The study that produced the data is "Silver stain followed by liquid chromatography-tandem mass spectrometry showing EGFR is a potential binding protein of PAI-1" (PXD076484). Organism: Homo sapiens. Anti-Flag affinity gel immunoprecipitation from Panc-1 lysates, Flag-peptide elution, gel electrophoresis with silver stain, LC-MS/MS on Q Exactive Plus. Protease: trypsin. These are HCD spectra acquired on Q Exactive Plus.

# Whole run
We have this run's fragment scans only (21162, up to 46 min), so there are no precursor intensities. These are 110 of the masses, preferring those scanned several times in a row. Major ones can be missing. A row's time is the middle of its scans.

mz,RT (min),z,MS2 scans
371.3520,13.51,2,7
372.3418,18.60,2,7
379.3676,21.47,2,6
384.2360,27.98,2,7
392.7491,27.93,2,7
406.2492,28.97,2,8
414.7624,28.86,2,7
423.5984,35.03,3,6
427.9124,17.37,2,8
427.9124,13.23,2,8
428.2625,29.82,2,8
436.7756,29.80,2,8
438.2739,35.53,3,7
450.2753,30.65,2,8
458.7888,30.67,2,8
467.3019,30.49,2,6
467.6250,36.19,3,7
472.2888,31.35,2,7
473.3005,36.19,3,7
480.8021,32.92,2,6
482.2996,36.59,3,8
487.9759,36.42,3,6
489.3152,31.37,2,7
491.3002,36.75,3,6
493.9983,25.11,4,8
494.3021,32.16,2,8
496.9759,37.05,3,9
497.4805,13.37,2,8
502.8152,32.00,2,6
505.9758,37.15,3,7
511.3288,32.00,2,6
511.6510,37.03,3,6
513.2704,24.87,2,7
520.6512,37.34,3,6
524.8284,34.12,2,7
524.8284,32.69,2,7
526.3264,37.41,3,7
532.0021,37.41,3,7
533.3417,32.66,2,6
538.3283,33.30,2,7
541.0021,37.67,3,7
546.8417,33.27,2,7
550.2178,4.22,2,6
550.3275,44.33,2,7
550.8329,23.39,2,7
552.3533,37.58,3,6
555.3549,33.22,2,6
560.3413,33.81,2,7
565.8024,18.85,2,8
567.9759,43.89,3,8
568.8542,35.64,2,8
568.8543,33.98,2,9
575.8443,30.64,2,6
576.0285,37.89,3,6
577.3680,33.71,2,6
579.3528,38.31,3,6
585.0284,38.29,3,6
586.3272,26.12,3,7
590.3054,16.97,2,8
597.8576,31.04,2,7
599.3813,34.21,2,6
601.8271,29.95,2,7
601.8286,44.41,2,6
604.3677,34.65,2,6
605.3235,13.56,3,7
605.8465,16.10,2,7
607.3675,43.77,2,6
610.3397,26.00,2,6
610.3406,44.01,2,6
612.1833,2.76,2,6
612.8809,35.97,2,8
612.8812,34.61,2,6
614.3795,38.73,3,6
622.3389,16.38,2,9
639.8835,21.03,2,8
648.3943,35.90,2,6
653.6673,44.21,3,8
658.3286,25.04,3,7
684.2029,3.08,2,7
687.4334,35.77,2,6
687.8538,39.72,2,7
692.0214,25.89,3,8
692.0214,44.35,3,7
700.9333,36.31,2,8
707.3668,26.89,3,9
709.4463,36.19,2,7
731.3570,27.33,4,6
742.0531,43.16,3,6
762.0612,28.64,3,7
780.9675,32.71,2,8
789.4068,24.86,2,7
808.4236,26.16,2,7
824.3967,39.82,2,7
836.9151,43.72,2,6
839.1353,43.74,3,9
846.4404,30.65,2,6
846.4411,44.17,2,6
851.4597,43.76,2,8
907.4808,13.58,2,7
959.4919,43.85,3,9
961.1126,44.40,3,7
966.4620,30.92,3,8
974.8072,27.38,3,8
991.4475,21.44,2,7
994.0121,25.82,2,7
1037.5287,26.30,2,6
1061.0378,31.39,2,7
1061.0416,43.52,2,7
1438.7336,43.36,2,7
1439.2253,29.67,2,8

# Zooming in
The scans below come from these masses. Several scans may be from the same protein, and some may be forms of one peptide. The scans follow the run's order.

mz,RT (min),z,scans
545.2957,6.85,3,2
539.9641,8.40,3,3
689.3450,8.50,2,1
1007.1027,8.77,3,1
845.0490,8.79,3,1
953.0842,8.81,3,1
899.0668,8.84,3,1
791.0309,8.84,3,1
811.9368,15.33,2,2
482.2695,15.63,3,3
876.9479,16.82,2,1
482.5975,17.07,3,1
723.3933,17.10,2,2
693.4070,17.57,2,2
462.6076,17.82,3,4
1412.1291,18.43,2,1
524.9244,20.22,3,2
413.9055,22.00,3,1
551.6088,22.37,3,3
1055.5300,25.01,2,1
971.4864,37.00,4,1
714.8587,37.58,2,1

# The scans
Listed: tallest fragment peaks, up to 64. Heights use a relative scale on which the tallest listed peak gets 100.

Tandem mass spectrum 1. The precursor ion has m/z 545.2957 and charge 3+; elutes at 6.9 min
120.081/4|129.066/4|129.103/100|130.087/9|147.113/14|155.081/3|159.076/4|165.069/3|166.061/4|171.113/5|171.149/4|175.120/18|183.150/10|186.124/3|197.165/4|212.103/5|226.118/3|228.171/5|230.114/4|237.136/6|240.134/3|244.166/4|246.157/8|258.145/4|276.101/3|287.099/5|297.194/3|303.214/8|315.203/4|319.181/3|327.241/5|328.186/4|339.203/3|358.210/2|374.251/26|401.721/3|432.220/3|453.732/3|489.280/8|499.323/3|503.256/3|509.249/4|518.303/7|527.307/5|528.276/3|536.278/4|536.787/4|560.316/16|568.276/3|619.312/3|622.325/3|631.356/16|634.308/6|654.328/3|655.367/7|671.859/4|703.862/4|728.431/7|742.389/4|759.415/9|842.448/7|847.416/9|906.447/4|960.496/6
First choice: KVVATTQM[Oxidation]QAADARK
Estimated confidence: 99%
Annotation:
129.103  y1-H2O
130.087  y1-NH3
147.113  y1
228.171  b2
303.214  y2
327.241  b3
374.251  y3
453.732  y8++
489.280  y4
499.323  b5
509.249  y9-NH3++
536.278  y10-CH4SO++
560.316  y5
568.276  y10++
622.325  y12-CH4SO++
631.356  y6
654.328  y12++
671.859  y13-CH4SO++
703.862  y13++
728.431  b7
742.389  y7-NH3
759.415  y7
842.448  y8-CH4SO
906.447  y8

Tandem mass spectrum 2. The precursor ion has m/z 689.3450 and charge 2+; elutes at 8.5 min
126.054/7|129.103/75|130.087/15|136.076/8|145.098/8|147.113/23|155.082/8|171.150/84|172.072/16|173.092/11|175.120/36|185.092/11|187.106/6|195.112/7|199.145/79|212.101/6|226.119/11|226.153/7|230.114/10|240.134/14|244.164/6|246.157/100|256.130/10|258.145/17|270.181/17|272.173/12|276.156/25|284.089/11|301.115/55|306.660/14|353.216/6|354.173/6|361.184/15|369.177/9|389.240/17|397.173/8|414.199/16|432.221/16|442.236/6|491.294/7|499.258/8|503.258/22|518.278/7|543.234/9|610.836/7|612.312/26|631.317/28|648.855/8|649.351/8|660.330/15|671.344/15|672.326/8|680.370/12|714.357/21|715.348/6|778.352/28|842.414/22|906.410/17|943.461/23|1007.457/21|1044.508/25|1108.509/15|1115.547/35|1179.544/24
First choice: VVATTQM[Oxidation]QAADAR
Estimated confidence: 99%
Annotation:
145.098  internal AT-CO
155.082  internal AT-H2O
171.150  a2
173.092  internal AT
175.120  y1
199.145  b2
212.101  internal TQ-H2O
230.114  internal TQ
246.157  y2
270.181  b3
353.216  b4-H2O
361.184  y3
432.221  y4
503.258  y5
631.317  y6
714.357  y7-CH4SO
778.352  y7
842.414  y8-CH4SO
906.410  y8
943.461  y9-CH4SO
1007.457  y9
1044.508  y10-CH4SO
1108.509  y10
1115.547  y11-CH4SO
1179.544  y11

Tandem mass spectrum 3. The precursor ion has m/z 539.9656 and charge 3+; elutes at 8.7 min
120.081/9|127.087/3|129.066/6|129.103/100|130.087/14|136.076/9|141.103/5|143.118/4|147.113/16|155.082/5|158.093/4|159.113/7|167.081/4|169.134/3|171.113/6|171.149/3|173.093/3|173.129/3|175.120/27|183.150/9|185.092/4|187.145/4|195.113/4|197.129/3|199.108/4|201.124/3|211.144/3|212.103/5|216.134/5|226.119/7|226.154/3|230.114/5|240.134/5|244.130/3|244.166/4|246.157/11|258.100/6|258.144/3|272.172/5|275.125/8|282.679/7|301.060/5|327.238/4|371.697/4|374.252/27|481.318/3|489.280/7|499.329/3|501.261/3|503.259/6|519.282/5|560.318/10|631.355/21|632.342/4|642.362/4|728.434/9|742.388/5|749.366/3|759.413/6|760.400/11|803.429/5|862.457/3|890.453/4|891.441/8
Against scan 1, the neutral mass is about 15.99 Da lighter. The peaks in common include that scan's b5, b7, y1, y3, y4, y5, y6 and y7. Moved by the same mass: scan 1's y8 to 890.453.
First choice: KVVATTQMQAADARK
Estimated confidence: 99%
Annotation:
129.103  y1-H2O
130.087  y1-NH3
147.113  y1
211.144  b2-NH3
327.238  b3
371.697  y7-NH3++
374.252  y3
481.318  b5-H2O
489.280  y4
499.329  b5
560.318  y5
631.355  y6
728.434  b7
742.388  y7-NH3
759.413  y7
890.453  y8

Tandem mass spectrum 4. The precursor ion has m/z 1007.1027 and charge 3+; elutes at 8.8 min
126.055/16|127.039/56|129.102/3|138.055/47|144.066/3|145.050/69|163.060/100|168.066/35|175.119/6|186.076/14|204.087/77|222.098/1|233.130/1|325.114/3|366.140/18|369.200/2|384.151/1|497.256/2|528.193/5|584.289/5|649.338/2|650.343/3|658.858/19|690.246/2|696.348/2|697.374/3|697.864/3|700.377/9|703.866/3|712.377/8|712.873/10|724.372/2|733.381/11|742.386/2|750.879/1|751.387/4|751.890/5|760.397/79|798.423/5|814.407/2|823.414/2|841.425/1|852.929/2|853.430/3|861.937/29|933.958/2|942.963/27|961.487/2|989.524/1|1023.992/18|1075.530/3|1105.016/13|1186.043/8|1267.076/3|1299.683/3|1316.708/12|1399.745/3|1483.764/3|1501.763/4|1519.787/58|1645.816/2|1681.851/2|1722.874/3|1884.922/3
First choice: KLN[Glycan:HexNAc2Hex8]YTLSQGHR
Estimated confidence: 90%
Annotation:
138.055  HexNAc fragment oxonium
144.066  HexNAc fragment oxonium
168.066  HexNAc-2H2O oxonium
175.119  y1
186.076  HexNAc-H2O oxonium
204.087  HexNAc oxonium
366.140  HexHexNAc oxonium
369.200  y3
497.256  y4
528.193  Hex2HexNAc oxonium
584.289  y5
658.858  Y0++
697.374  y6
760.397  Y1++
798.423  y7
861.937  Y2++
942.963  Y3++
961.487  y8
1023.992  Y4++
1075.530  y9
1105.016  Y5++
1316.708  Y0
1519.787  Y1
1722.874  Y2
1884.922  Y3

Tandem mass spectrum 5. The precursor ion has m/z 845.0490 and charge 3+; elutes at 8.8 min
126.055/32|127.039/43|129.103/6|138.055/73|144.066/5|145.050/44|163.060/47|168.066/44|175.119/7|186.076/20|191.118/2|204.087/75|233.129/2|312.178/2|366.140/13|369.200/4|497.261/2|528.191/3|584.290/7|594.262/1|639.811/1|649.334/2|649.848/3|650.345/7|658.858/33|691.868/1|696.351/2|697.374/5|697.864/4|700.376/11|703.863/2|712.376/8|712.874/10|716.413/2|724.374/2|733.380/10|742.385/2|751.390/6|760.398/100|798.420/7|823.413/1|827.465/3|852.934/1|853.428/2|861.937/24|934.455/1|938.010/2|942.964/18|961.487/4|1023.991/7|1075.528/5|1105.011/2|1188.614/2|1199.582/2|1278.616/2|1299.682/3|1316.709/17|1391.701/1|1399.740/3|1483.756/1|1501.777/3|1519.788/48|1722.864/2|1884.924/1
First choice: KLN[Glycan:HexNAc2Hex5]YTLSQGHR
Estimated confidence: 90%
Annotation:
138.055  HexNAc fragment oxonium
144.066  HexNAc fragment oxonium
168.066  HexNAc-2H2O oxonium
175.119  y1
186.076  HexNAc-H2O oxonium
204.087  HexNAc oxonium
312.178  y2
366.140  HexHexNAc oxonium
369.200  y3
497.261  y4
528.191  Hex2HexNAc oxonium
584.290  y5
658.858  Y0++
697.374  y6
760.398  Y1++
798.420  y7
861.937  Y2++
942.964  Y3++
961.487  y8
1023.991  Y4++
1075.528  y9
1105.011  Y5++
1188.614  y10
1316.709  Y0
1519.788  Y1
1722.864  Y2
1884.924  Y3

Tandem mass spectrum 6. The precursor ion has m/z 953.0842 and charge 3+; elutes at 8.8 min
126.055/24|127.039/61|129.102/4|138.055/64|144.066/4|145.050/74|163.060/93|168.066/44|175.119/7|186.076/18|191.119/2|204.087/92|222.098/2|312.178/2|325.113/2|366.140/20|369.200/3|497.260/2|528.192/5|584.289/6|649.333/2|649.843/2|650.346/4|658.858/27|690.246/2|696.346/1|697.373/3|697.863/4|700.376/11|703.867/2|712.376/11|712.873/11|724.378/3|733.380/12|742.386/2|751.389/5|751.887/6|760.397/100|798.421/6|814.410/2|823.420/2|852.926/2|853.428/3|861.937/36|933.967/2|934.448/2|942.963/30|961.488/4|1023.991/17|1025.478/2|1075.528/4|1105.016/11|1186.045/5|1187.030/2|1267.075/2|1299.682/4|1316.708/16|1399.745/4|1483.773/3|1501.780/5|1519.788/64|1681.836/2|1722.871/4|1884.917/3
First choice: KLN[Glycan:HexNAc2Hex7]YTLSQGHR
Estimated confidence: 90%
Annotation:
138.055  HexNAc fragment oxonium
144.066  HexNAc fragment oxonium
168.066  HexNAc-2H2O oxonium
175.119  y1
186.076  HexNAc-H2O oxonium
204.087  HexNAc oxonium
312.178  y2
366.140  HexHexNAc oxonium
369.200  y3
497.260  y4
528.192  Hex2HexNAc oxonium
584.289  y5
658.858  Y0++
697.373  y6
760.397  Y1++
798.421  y7
861.937  Y2++
942.963  Y3++
961.488  y8
1023.991  Y4++
1075.528  y9
1105.016  Y5++
1316.708  Y0
1519.788  Y1
1722.871  Y2
1884.917  Y3

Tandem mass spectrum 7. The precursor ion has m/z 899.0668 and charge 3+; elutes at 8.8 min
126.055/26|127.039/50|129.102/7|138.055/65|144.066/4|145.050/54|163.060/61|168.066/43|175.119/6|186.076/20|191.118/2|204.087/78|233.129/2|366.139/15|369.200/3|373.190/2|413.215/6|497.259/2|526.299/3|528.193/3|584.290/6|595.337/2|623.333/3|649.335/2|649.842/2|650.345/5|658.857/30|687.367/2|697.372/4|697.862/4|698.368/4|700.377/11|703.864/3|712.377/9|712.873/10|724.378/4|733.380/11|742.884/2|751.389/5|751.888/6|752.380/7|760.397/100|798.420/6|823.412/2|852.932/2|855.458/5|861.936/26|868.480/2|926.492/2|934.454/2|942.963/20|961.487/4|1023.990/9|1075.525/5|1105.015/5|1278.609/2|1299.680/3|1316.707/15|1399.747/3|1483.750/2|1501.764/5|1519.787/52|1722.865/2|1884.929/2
First choice: KLN[Glycan:HexNAc2Hex6]YTLSQGHR
Estimated confidence: 90%
Annotation:
138.055  HexNAc fragment oxonium
144.066  HexNAc fragment oxonium
168.066  HexNAc-2H2O oxonium
175.119  y1
186.076  HexNAc-H2O oxonium
204.087  HexNAc oxonium
366.139  HexHexNAc oxonium
369.200  y3
497.259  y4
528.193  Hex2HexNAc oxonium
584.290  y5
658.857  Y0++
697.372  y6
760.397  Y1++
798.420  y7
861.936  Y2++
942.963  Y3++
961.487  y8
1023.990  Y4++
1075.525  y9
1105.015  Y5++
1316.707  Y0
1519.787  Y1
1722.865  Y2
1884.929  Y3

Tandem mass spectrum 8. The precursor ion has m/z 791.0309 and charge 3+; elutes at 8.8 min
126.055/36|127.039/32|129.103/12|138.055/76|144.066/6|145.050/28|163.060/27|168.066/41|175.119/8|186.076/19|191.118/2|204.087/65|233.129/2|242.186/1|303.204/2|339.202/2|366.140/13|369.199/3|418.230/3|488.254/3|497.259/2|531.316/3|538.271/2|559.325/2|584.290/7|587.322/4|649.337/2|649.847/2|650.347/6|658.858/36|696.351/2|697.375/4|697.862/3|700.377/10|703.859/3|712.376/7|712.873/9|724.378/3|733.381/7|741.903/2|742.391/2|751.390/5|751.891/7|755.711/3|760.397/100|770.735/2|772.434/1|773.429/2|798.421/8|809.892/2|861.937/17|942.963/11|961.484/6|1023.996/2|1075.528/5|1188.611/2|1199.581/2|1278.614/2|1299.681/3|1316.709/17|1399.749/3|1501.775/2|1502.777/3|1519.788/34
First choice: KLN[Glycan:HexNAc2Hex4]YTLSQGHR
Estimated confidence: 90%
Annotation:
138.055  HexNAc fragment oxonium
144.066  HexNAc fragment oxonium
168.066  HexNAc-2H2O oxonium
175.119  y1
186.076  HexNAc-H2O oxonium
204.087  HexNAc oxonium
242.186  b2
339.202  b3-NH3
366.140  HexHexNAc oxonium
369.199  y3
497.259  y4
538.271  y9++
584.290  y5
658.858  Y0++
697.375  y6
760.397  Y1++
798.421  y7
861.937  Y2++
942.963  Y3++
961.484  y8
1023.996  Y4++
1075.528  y9
1188.611  y10
1316.709  Y0
1519.788  Y1

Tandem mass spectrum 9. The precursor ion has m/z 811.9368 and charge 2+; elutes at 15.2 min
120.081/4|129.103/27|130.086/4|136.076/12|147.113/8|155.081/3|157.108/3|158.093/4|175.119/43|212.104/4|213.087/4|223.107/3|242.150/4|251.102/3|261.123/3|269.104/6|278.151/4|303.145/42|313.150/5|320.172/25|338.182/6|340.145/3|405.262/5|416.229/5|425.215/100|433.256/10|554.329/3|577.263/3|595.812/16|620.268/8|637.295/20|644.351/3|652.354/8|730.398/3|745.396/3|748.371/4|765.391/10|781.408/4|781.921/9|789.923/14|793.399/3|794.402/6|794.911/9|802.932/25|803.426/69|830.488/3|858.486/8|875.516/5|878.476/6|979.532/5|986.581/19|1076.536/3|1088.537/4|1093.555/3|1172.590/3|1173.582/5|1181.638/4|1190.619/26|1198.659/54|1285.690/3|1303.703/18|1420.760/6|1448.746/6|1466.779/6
First choice: YRLPNTLKPDSYR
Estimated confidence: 99%
Annotation:
136.076  immonium Y
157.108  y1-H2O
158.093  y1-NH3
175.119  y1
212.104  internal PN
213.087  internal PD
223.107  internal SY-CO
251.102  internal SY
303.145  b2-NH3
313.150  internal PNT
320.172  b2
338.182  y2
405.262  a3
416.229  b3-NH3
425.215  y3
433.256  b3
554.329  internal PNTLK
595.812  y10++
620.268  y5-NH3
637.295  y5
644.351  b5
652.354  y11++
745.396  b6
748.371  y6-NH3
765.391  y6
802.932  precursor-H2O++
803.426  precursor-NH3++
830.488  a7
858.486  b7
878.476  y7
986.581  b8
1076.536  y9-NH3
1093.555  y9
1173.582  y10-NH3
1181.638  b10-NH3
1190.619  y10
1198.659  b10
1285.690  b11
1303.703  y11
1420.760  a12
1448.746  b12

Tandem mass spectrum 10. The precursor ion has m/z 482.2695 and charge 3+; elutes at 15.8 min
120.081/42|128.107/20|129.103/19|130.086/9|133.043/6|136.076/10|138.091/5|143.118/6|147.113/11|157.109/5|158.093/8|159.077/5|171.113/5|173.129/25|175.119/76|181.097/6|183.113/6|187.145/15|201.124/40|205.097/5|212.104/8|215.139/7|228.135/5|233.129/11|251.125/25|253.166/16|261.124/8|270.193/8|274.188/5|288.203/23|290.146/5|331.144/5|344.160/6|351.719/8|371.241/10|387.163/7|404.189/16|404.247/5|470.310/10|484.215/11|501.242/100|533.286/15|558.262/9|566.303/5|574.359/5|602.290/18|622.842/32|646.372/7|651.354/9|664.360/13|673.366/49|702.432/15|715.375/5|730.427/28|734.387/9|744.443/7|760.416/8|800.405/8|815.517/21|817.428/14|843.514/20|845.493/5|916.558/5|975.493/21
First choice: VTLRPYLTPNDR
Estimated confidence: 99%
Annotation:
136.076  immonium Y
157.109  y1-H2O
158.093  y1-NH3
173.129  a2
175.119  y1
183.113  b2-H2O
187.145  internal TL-CO
201.124  b2
212.104  internal PN
215.139  internal TL
233.129  internal PY-CO
251.125  y4++
261.124  internal PY
270.193  internal LR
290.146  y2
371.241  internal TLR
387.163  y3-NH3
404.189  y3
470.310  b4
484.215  y4-NH3
501.242  y4
566.303  y9++
602.290  y5
622.842  y10++
664.360  y11-H2O++
673.366  y11++
702.432  a6
715.375  y6
730.427  b6
815.517  a7
843.514  b7
975.493  y8

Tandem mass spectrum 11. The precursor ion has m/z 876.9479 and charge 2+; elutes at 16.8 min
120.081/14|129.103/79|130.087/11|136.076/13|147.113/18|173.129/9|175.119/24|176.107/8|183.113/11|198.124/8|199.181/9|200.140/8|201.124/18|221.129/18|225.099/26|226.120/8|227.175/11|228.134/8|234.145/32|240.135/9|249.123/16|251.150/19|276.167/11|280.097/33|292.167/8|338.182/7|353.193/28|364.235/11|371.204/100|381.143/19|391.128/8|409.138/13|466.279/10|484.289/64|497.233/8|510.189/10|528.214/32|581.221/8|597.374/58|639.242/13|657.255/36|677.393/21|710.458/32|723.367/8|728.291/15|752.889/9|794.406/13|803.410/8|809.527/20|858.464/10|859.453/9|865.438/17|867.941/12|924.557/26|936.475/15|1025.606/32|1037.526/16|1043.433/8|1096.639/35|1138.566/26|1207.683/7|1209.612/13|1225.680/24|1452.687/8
First choice: FTC[Trioxidation]KEATDVIIIHSK
Estimated confidence: 90%
Annotation:
120.081  immonium F
129.103  y1-H2O
130.087  y1-NH3
147.113  y1
199.181  internal II-CO
221.129  a2
225.099  internal HS
227.175  internal II
234.145  y2
249.123  b2
251.150  internal IH
280.097  internal C[Trioxidation]K
338.182  internal IHS
353.193  y3-H2O
364.235  internal IIH
371.204  y3
381.143  internal TC[Trioxidation]K
391.128  internal C[Trioxidation]KE-H2O
409.138  internal C[Trioxidation]KE
466.279  y4-H2O
484.289  y4
510.189  internal TC[Trioxidation]KE
528.214  b4
597.374  y5
639.242  b5-H2O
657.255  b5
677.393  y12++
710.458  y6
728.291  b6
752.889  y13++
794.406  y14-H2O++
803.410  y14++
809.527  y7
867.941  precursor-H2O++
924.557  y8
1025.606  y9
1043.433  b9
1096.639  y10
1225.680  y11

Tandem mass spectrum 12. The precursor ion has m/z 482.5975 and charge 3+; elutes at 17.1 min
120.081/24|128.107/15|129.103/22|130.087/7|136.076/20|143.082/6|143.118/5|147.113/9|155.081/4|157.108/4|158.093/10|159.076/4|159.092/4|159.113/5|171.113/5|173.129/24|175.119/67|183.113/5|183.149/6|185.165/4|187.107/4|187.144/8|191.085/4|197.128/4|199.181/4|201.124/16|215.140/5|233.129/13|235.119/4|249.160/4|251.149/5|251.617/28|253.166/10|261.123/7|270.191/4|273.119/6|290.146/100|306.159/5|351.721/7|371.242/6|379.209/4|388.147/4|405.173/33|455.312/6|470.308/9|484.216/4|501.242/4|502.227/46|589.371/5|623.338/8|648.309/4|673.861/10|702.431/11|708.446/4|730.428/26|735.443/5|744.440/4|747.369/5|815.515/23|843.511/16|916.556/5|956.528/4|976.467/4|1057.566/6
Compared with scan 10, the neutral mass is about 0.98 Da heavier. Recurring here: scan 10's b2, b4, b6, b7, y1 and y2. Shifted by that mass, divided by the ion's charge: that scan's y3 to 405.173, y4 to 502.227, y4++ to 251.617, y8 to 976.467, y10++ to 623.338.
First choice: VTLRPYLTPN[Deamidated]DR
Estimated confidence: 99%
Annotation:
136.076  immonium Y
157.108  y1-H2O
158.093  y1-NH3
173.129  a2
175.119  y1
183.113  b2-H2O
187.144  internal TL-CO
197.128  internal TL-H2O
201.124  b2
215.140  internal TL
233.129  internal PY-CO
251.617  y4++
261.123  internal PY
270.191  internal LR
273.119  y2-NH3
290.146  y2
371.242  internal TLR
388.147  y3-NH3
405.173  y3
470.308  b4
484.216  y4-H2O
502.227  y4
623.338  y10++
673.861  y11++
702.431  a6
730.428  b6
815.515  a7
843.511  b7
976.467  y8

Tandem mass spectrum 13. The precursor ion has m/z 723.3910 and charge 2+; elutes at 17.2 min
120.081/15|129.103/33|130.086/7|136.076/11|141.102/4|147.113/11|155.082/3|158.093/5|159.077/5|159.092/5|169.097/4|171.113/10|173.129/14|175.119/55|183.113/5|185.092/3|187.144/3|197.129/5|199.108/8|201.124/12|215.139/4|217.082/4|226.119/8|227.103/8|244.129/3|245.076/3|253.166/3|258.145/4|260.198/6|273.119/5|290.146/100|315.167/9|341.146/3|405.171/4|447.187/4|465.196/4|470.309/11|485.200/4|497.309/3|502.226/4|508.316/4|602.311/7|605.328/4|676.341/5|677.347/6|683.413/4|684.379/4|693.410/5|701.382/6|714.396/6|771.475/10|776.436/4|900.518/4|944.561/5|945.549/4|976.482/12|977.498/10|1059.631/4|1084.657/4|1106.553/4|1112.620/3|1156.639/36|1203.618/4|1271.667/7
The same neutral mass as scan 12, in a different charge state and at about the same time. Recurring here: scan 12's b2, b4, y1, y2, y3, y4 and y8.
First choice: VTLRPYLTPN[Deamidated]DR
Estimated confidence: 99%
Annotation:
136.076  immonium Y
158.093  y1-NH3
171.113  internal TP-CO
173.129  a2
175.119  y1
183.113  b2-H2O
187.144  internal TL-CO
197.129  internal TL-H2O
199.108  internal TP
201.124  b2
215.139  internal TL
273.119  y2-NH3
290.146  y2
405.171  y3
470.309  b4
485.200  y4-NH3
502.226  y4
944.561  b8
976.482  y8
1156.639  b10
1271.667  b11

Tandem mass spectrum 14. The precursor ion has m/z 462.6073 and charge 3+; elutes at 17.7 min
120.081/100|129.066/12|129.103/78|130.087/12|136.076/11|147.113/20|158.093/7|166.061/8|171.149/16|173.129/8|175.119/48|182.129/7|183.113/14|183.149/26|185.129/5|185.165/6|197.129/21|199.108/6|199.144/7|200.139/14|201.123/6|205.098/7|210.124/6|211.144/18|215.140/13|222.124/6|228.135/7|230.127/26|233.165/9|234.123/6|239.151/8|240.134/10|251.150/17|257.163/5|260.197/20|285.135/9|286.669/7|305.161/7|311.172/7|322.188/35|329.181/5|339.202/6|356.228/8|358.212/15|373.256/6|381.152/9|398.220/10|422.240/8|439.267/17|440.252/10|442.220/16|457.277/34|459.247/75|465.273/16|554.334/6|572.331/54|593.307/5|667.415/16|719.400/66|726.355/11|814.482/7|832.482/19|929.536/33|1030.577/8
First choice: KQVTPLFIHFR
Estimated confidence: 99%
Annotation:
120.081  immonium F
158.093  y1-NH3
173.129  internal VT-CO
175.119  y1
183.113  internal VT-H2O
183.149  internal PL-CO
199.108  internal TP
200.139  internal QV-CO
201.123  internal VT
211.144  internal PL
228.135  internal QV
230.127  y3++
239.151  b2-H2O
240.134  b2-NH3
251.150  internal IH
257.163  b2
285.135  internal HF
286.669  y4++
305.161  y2-NH3
311.172  internal QVT-H2O
322.188  y2
329.181  internal QVT
339.202  b3-NH3
356.228  b3
358.212  internal PLF
398.220  internal FIH
439.267  b4-H2O
440.252  b4-NH3
442.220  y3-NH3
457.277  b4
459.247  y3
465.273  y7++
554.334  b5
572.331  y4
667.415  b6
719.400  y5
814.482  b7
832.482  y6
929.536  y7
1030.577  y8

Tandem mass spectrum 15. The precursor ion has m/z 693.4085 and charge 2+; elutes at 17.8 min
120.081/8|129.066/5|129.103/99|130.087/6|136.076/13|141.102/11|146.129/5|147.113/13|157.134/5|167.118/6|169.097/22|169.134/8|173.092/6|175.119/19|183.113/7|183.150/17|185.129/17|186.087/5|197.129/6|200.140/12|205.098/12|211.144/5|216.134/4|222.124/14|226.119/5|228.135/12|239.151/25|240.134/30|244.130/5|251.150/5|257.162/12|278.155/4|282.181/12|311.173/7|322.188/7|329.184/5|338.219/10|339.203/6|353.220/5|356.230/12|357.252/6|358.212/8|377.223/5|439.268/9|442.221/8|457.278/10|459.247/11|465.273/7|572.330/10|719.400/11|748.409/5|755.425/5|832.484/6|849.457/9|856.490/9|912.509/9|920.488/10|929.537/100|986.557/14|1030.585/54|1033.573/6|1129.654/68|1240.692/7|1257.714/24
The same neutral mass as scan 14, at another charge and at about the same time. Shared peaks include that scan's y2, y3, y4, y5, y6, y7, y7++ and y8.
First choice: KQVTPLFIHFR
Estimated confidence: 99%
Annotation:
120.081  immonium F
175.119  y1
183.150  internal PL-CO
200.140  internal QV-CO
211.144  internal PL
228.135  internal QV
239.151  b2-H2O
240.134  b2-NH3
251.150  internal IH
257.162  b2
311.173  internal QVT-H2O
322.188  y2
329.184  internal QVT
338.219  b3-H2O
339.203  b3-NH3
356.230  b3
358.212  internal PLF
439.268  b4-H2O
442.221  y3-NH3
457.278  b4
459.247  y3
465.273  y7++
572.330  y4
719.400  y5
755.425  internal PLFIHF
832.484  y6
912.509  y7-NH3
929.537  y7
1030.585  y8
1129.654  y9
1240.692  y10-NH3
1257.714  y10

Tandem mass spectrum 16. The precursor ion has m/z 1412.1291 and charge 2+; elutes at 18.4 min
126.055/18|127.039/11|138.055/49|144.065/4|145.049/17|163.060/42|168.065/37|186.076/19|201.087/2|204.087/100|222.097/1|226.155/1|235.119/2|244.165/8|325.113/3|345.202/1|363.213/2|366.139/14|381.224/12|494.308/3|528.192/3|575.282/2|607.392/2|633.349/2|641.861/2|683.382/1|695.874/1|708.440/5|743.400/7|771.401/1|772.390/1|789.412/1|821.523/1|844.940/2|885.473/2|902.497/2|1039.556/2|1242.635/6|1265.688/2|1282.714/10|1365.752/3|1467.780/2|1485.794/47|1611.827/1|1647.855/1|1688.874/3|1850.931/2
First choice: AEFN[Glycan:HexNAc2Hex7]ITLIHPK
Estimated confidence: 90%
Annotation:
138.055  HexNAc fragment oxonium
144.065  HexNAc fragment oxonium
168.065  HexNAc-2H2O oxonium
186.076  HexNAc-H2O oxonium
201.087  b2
204.087  HexNAc oxonium
226.155  y2-H2O
235.119  internal HP
244.165  y2
363.213  y3-H2O
366.139  HexHexNAc oxonium
381.224  y3
494.308  y4
528.192  Hex2HexNAc oxonium
575.282  b5
607.392  y5
641.861  Y0++
708.440  y6
743.400  Y1++
771.401  b7-H2O
772.390  b7-NH3
789.412  b7
821.523  y7
844.940  Y2++
885.473  b8-NH3
902.497  b8
1039.556  b9
1282.714  Y0
1485.794  Y1
1688.874  Y2
1850.931  Y3

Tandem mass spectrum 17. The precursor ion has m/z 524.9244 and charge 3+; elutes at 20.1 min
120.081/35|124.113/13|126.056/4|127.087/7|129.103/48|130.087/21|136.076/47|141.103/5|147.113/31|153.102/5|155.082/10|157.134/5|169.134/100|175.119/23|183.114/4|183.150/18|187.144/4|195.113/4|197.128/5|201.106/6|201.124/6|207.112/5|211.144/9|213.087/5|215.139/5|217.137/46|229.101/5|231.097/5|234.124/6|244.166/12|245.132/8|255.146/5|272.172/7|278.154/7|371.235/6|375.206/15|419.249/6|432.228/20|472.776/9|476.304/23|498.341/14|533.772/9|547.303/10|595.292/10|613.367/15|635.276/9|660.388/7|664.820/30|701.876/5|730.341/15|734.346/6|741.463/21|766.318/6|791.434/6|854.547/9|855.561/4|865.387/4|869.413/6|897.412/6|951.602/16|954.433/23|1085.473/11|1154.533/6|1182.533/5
First choice: LMFDRSEVYGPMK
Estimated confidence: 99%
Annotation:
120.081  immonium F
129.103  y1-H2O
130.087  y1-NH3
136.076  immonium Y
147.113  y1
217.137  a2
245.132  b2
278.154  y2
375.206  y3
432.228  y4
533.772  y9++
595.292  y5
664.820  y11++
730.341  y12++

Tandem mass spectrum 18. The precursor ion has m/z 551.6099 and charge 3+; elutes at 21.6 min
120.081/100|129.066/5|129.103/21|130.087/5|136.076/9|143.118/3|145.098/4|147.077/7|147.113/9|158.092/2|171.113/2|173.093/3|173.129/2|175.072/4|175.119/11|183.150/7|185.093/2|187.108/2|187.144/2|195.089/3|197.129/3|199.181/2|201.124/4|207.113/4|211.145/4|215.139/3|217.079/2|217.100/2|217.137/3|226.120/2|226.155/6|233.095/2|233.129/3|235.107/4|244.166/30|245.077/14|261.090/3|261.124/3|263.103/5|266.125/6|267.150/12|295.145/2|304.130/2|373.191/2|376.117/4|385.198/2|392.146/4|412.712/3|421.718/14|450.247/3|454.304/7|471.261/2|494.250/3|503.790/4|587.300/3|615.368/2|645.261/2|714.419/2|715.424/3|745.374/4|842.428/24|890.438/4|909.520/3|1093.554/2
First choice: FFAGHYDTPYPLPK
Estimated confidence: 90%
Annotation:
120.081  immonium F
129.066  internal AG
129.103  y1-H2O
130.087  y1-NH3
136.076  immonium Y
147.113  y1
183.150  internal PL-CO
195.089  internal GH
211.145  internal PL
226.155  y2-H2O
233.129  internal PY-CO
244.166  y2
261.124  internal PY
266.125  internal AGH
267.150  a2
295.145  b2
454.304  y4
471.261  internal PYPL
714.419  y6
1093.554  y9

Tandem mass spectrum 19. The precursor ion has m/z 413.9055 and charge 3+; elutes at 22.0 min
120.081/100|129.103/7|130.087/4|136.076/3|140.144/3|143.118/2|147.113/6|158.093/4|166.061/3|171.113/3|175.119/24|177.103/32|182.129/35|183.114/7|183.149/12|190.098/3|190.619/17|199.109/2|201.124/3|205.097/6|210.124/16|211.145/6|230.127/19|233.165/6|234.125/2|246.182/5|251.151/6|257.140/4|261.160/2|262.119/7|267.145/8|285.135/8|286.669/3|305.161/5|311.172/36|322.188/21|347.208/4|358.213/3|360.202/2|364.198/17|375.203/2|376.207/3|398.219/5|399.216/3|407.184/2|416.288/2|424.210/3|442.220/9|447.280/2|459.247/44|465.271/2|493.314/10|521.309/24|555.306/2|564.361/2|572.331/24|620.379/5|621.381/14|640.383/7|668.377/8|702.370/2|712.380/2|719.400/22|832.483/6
Relative to scan 14, the neutral mass is about 146.11 Da lighter. Recurring here: scan 14's y2, y3, y3++, y4, y4++, y5, y6 and y7++. Shifted by that mass: that scan's b4 to 311.172 (b3 here), b6 to 521.309 (b5 here), b7 to 668.377 (b6 here).
First choice: QVT[Dehydrated]PLFIHFR
Estimated confidence: 85%
Runners-up: other (confidence 15%)
Annotation:
120.081  immonium F
158.093  y1-NH3
175.119  y1
183.114  internal VT[Dehydrated]
183.149  internal PL-CO
210.124  b2-H2O
211.145  internal PL
230.127  y3++
233.165  internal LF-CO
251.151  internal IH
257.140  internal HF-CO
261.160  internal LF
285.135  internal HF
286.669  y4++
305.161  y2-NH3
311.172  b3
322.188  y2
358.213  internal PLF
360.202  y5++
398.219  internal FIH
442.220  y3-NH3
459.247  y3
465.271  y7++
493.314  a5
521.309  b5
555.306  y4-NH3
572.331  y4
640.383  a6
668.377  b6
702.370  y5-NH3
719.400  y5
832.483  y6

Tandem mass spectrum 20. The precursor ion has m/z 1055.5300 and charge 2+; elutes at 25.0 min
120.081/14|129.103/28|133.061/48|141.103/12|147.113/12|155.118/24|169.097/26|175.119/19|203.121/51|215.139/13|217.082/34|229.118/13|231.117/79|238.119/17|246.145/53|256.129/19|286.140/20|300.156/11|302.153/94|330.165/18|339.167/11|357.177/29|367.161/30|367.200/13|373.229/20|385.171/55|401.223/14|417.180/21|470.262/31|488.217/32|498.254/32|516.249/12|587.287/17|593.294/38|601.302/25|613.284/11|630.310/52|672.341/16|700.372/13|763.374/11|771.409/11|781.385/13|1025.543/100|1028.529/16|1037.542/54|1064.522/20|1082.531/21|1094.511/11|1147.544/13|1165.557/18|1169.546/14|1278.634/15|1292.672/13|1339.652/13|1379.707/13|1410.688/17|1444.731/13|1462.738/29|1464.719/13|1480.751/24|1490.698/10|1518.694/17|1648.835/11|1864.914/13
First choice: VMAVDALASSHPLSTPASEIN
Estimated confidence: 99%
Annotation:
133.061  y1
141.103  internal PA-CO
169.097  internal PA
203.121  a2
217.082  internal SE
229.118  y2-NH3
231.117  b2
238.119  internal PAS-H2O
246.145  y2
256.129  internal PAS
286.140  internal AVD
300.156  internal DAL
302.153  b3
330.165  internal SEI
357.177  y3-H2O
373.229  a4
385.171  internal PASE
401.223  b4
417.180  internal MAVD
498.254  internal PASEI
516.249  b5
587.287  b6
613.284  y6-NH3
630.310  y6
700.372  b7
771.409  b8
1028.529  y10
1064.522  b11-H2O
1082.531  b11
1292.672  b13
1339.652  y13
1379.707  b14
1410.688  y14
1462.738  b15-H2O
1480.751  b15
1648.835  b17
1864.914  b19

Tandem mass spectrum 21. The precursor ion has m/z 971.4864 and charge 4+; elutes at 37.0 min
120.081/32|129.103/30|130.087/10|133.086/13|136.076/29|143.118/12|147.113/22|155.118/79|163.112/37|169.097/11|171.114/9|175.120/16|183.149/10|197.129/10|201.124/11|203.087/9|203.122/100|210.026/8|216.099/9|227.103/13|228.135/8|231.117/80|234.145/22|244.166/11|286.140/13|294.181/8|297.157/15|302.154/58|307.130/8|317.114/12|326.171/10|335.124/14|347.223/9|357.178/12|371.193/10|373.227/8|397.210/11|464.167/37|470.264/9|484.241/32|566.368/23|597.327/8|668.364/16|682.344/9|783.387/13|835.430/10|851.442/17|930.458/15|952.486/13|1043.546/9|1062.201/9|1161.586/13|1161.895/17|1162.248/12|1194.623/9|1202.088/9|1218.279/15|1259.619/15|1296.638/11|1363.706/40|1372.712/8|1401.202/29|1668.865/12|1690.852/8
First choice: VMAVDALASSHPLSTPASEINTPAQISELFDAISYSK, carrying a sodium ion in place of a proton (+21.982 Da) at an undetermined site
Estimated confidence: 40%
Runners-up: other (confidence 60%)
Annotation:
120.081  immonium F
129.103  y1-H2O
130.087  y1-NH3
136.076  immonium Y
143.118  internal AV-CO
147.113  y1
169.097  internal PA
171.114  internal AV
201.124  internal LS
203.087  internal MA
203.122  a2
216.099  internal NT
228.135  internal IN
231.117  b2
234.145  y2
286.140  internal AVD
297.157  internal PAQ
302.154  b3
326.171  y6-NH3++
357.178  internal AVDA
371.193  internal DALA
397.210  y3
484.241  y4
597.327  y5
668.364  y6
783.387  y7
930.458  y8
1043.546  y9
1161.586  y33+++
1202.088  y22++
1218.279  y35+++
1259.619  y11
1372.712  y12
1401.202  y26++
1668.865  y15

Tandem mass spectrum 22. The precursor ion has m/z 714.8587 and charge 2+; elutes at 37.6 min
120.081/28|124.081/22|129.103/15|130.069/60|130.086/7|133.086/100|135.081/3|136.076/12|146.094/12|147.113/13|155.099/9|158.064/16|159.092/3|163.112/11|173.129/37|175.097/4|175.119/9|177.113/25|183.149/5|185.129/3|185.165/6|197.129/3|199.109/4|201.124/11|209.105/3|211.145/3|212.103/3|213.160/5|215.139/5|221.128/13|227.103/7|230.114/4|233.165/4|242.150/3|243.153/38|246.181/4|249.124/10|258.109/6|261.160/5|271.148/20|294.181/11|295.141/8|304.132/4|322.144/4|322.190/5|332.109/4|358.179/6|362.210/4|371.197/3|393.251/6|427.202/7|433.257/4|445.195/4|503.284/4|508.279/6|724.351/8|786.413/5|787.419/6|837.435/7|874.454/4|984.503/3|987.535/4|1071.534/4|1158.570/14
First choice: [Delta:H(2)C(2)]-MLSSFLSEDVFK
Estimated confidence: 90%
Annotation:
120.081  immonium F
129.103  y1-H2O
130.069  a1
130.086  y1-NH3
147.113  y1
158.064  b1
243.153  a2
271.148  b2
294.181  y2
332.109  internal SED
358.179  b3
393.251  y3
427.202  b4-H2O
445.195  internal LSED
508.279  y4
724.351  y6
837.435  y7
984.503  y8
1071.534  y9
1158.570  y10

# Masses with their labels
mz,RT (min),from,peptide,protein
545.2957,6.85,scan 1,KVVATTQM[Oxidation]QAADARK,ANPEP
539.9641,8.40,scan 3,KVVATTQMQAADARK,ANPEP
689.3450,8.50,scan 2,VVATTQM[Oxidation]QAADAR,ANPEP
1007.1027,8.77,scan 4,KLN[Glycan:HexNAc2Hex8]YTLSQGHR,ANPEP
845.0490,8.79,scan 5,KLN[Glycan:HexNAc2Hex5]YTLSQGHR,ANPEP
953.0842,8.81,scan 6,KLN[Glycan:HexNAc2Hex7]YTLSQGHR,ANPEP
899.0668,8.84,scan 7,KLN[Glycan:HexNAc2Hex6]YTLSQGHR,ANPEP
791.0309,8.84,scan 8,KLN[Glycan:HexNAc2Hex4]YTLSQGHR,ANPEP
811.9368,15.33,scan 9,YRLPNTLKPDSYR,ANPEP
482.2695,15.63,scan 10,VTLRPYLTPNDR,ANPEP
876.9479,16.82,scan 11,FTC[Trioxidation]KEATDVIIIHSK,ANPEP
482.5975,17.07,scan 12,VTLRPYLTPN[Deamidated]DR,ANPEP
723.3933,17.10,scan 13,VTLRPYLTPN[Deamidated]DR,ANPEP
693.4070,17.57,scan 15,KQVTPLFIHFR,ANPEP
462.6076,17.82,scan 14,KQVTPLFIHFR,ANPEP
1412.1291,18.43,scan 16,AEFN[Glycan:HexNAc2Hex7]ITLIHPK,ANPEP
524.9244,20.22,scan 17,LMFDRSEVYGPMK,ANPEP
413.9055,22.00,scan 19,QVT[Dehydrated]PLFIHFR,ANPEP
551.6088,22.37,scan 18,FFAGHYDTPYPLPK,ANPEP
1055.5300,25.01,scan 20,VMAVDALASSHPLSTPASEIN,ANPEP
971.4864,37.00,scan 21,"VMAVDALASSHPLSTPASEINTPAQISELFDAISYSK, carrying a sodium ion in place of a proton (+21.982 Da) at an undetermined site (only a guess)","ANPEP, if the peptide is right"
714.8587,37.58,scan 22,[Delta:H(2)C(2)]-MLSSFLSEDVFK,ANPEP

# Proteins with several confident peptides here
- Scans 1, 2, 3, 4, 5, 6, 7, 8, 9, 10, 11, 12, 13, 14, 15, 16, 17, 18, 19, 20 and 22: 13 peptides of Aminopeptidase N (ANPEP, P15144). These scans cover residues 74-98, 111-136, 205-219, 231-241, 327-340, 443-463, 486-497, 707-719 and 724-734 of its 967 residues. Scan 21 may belong here too.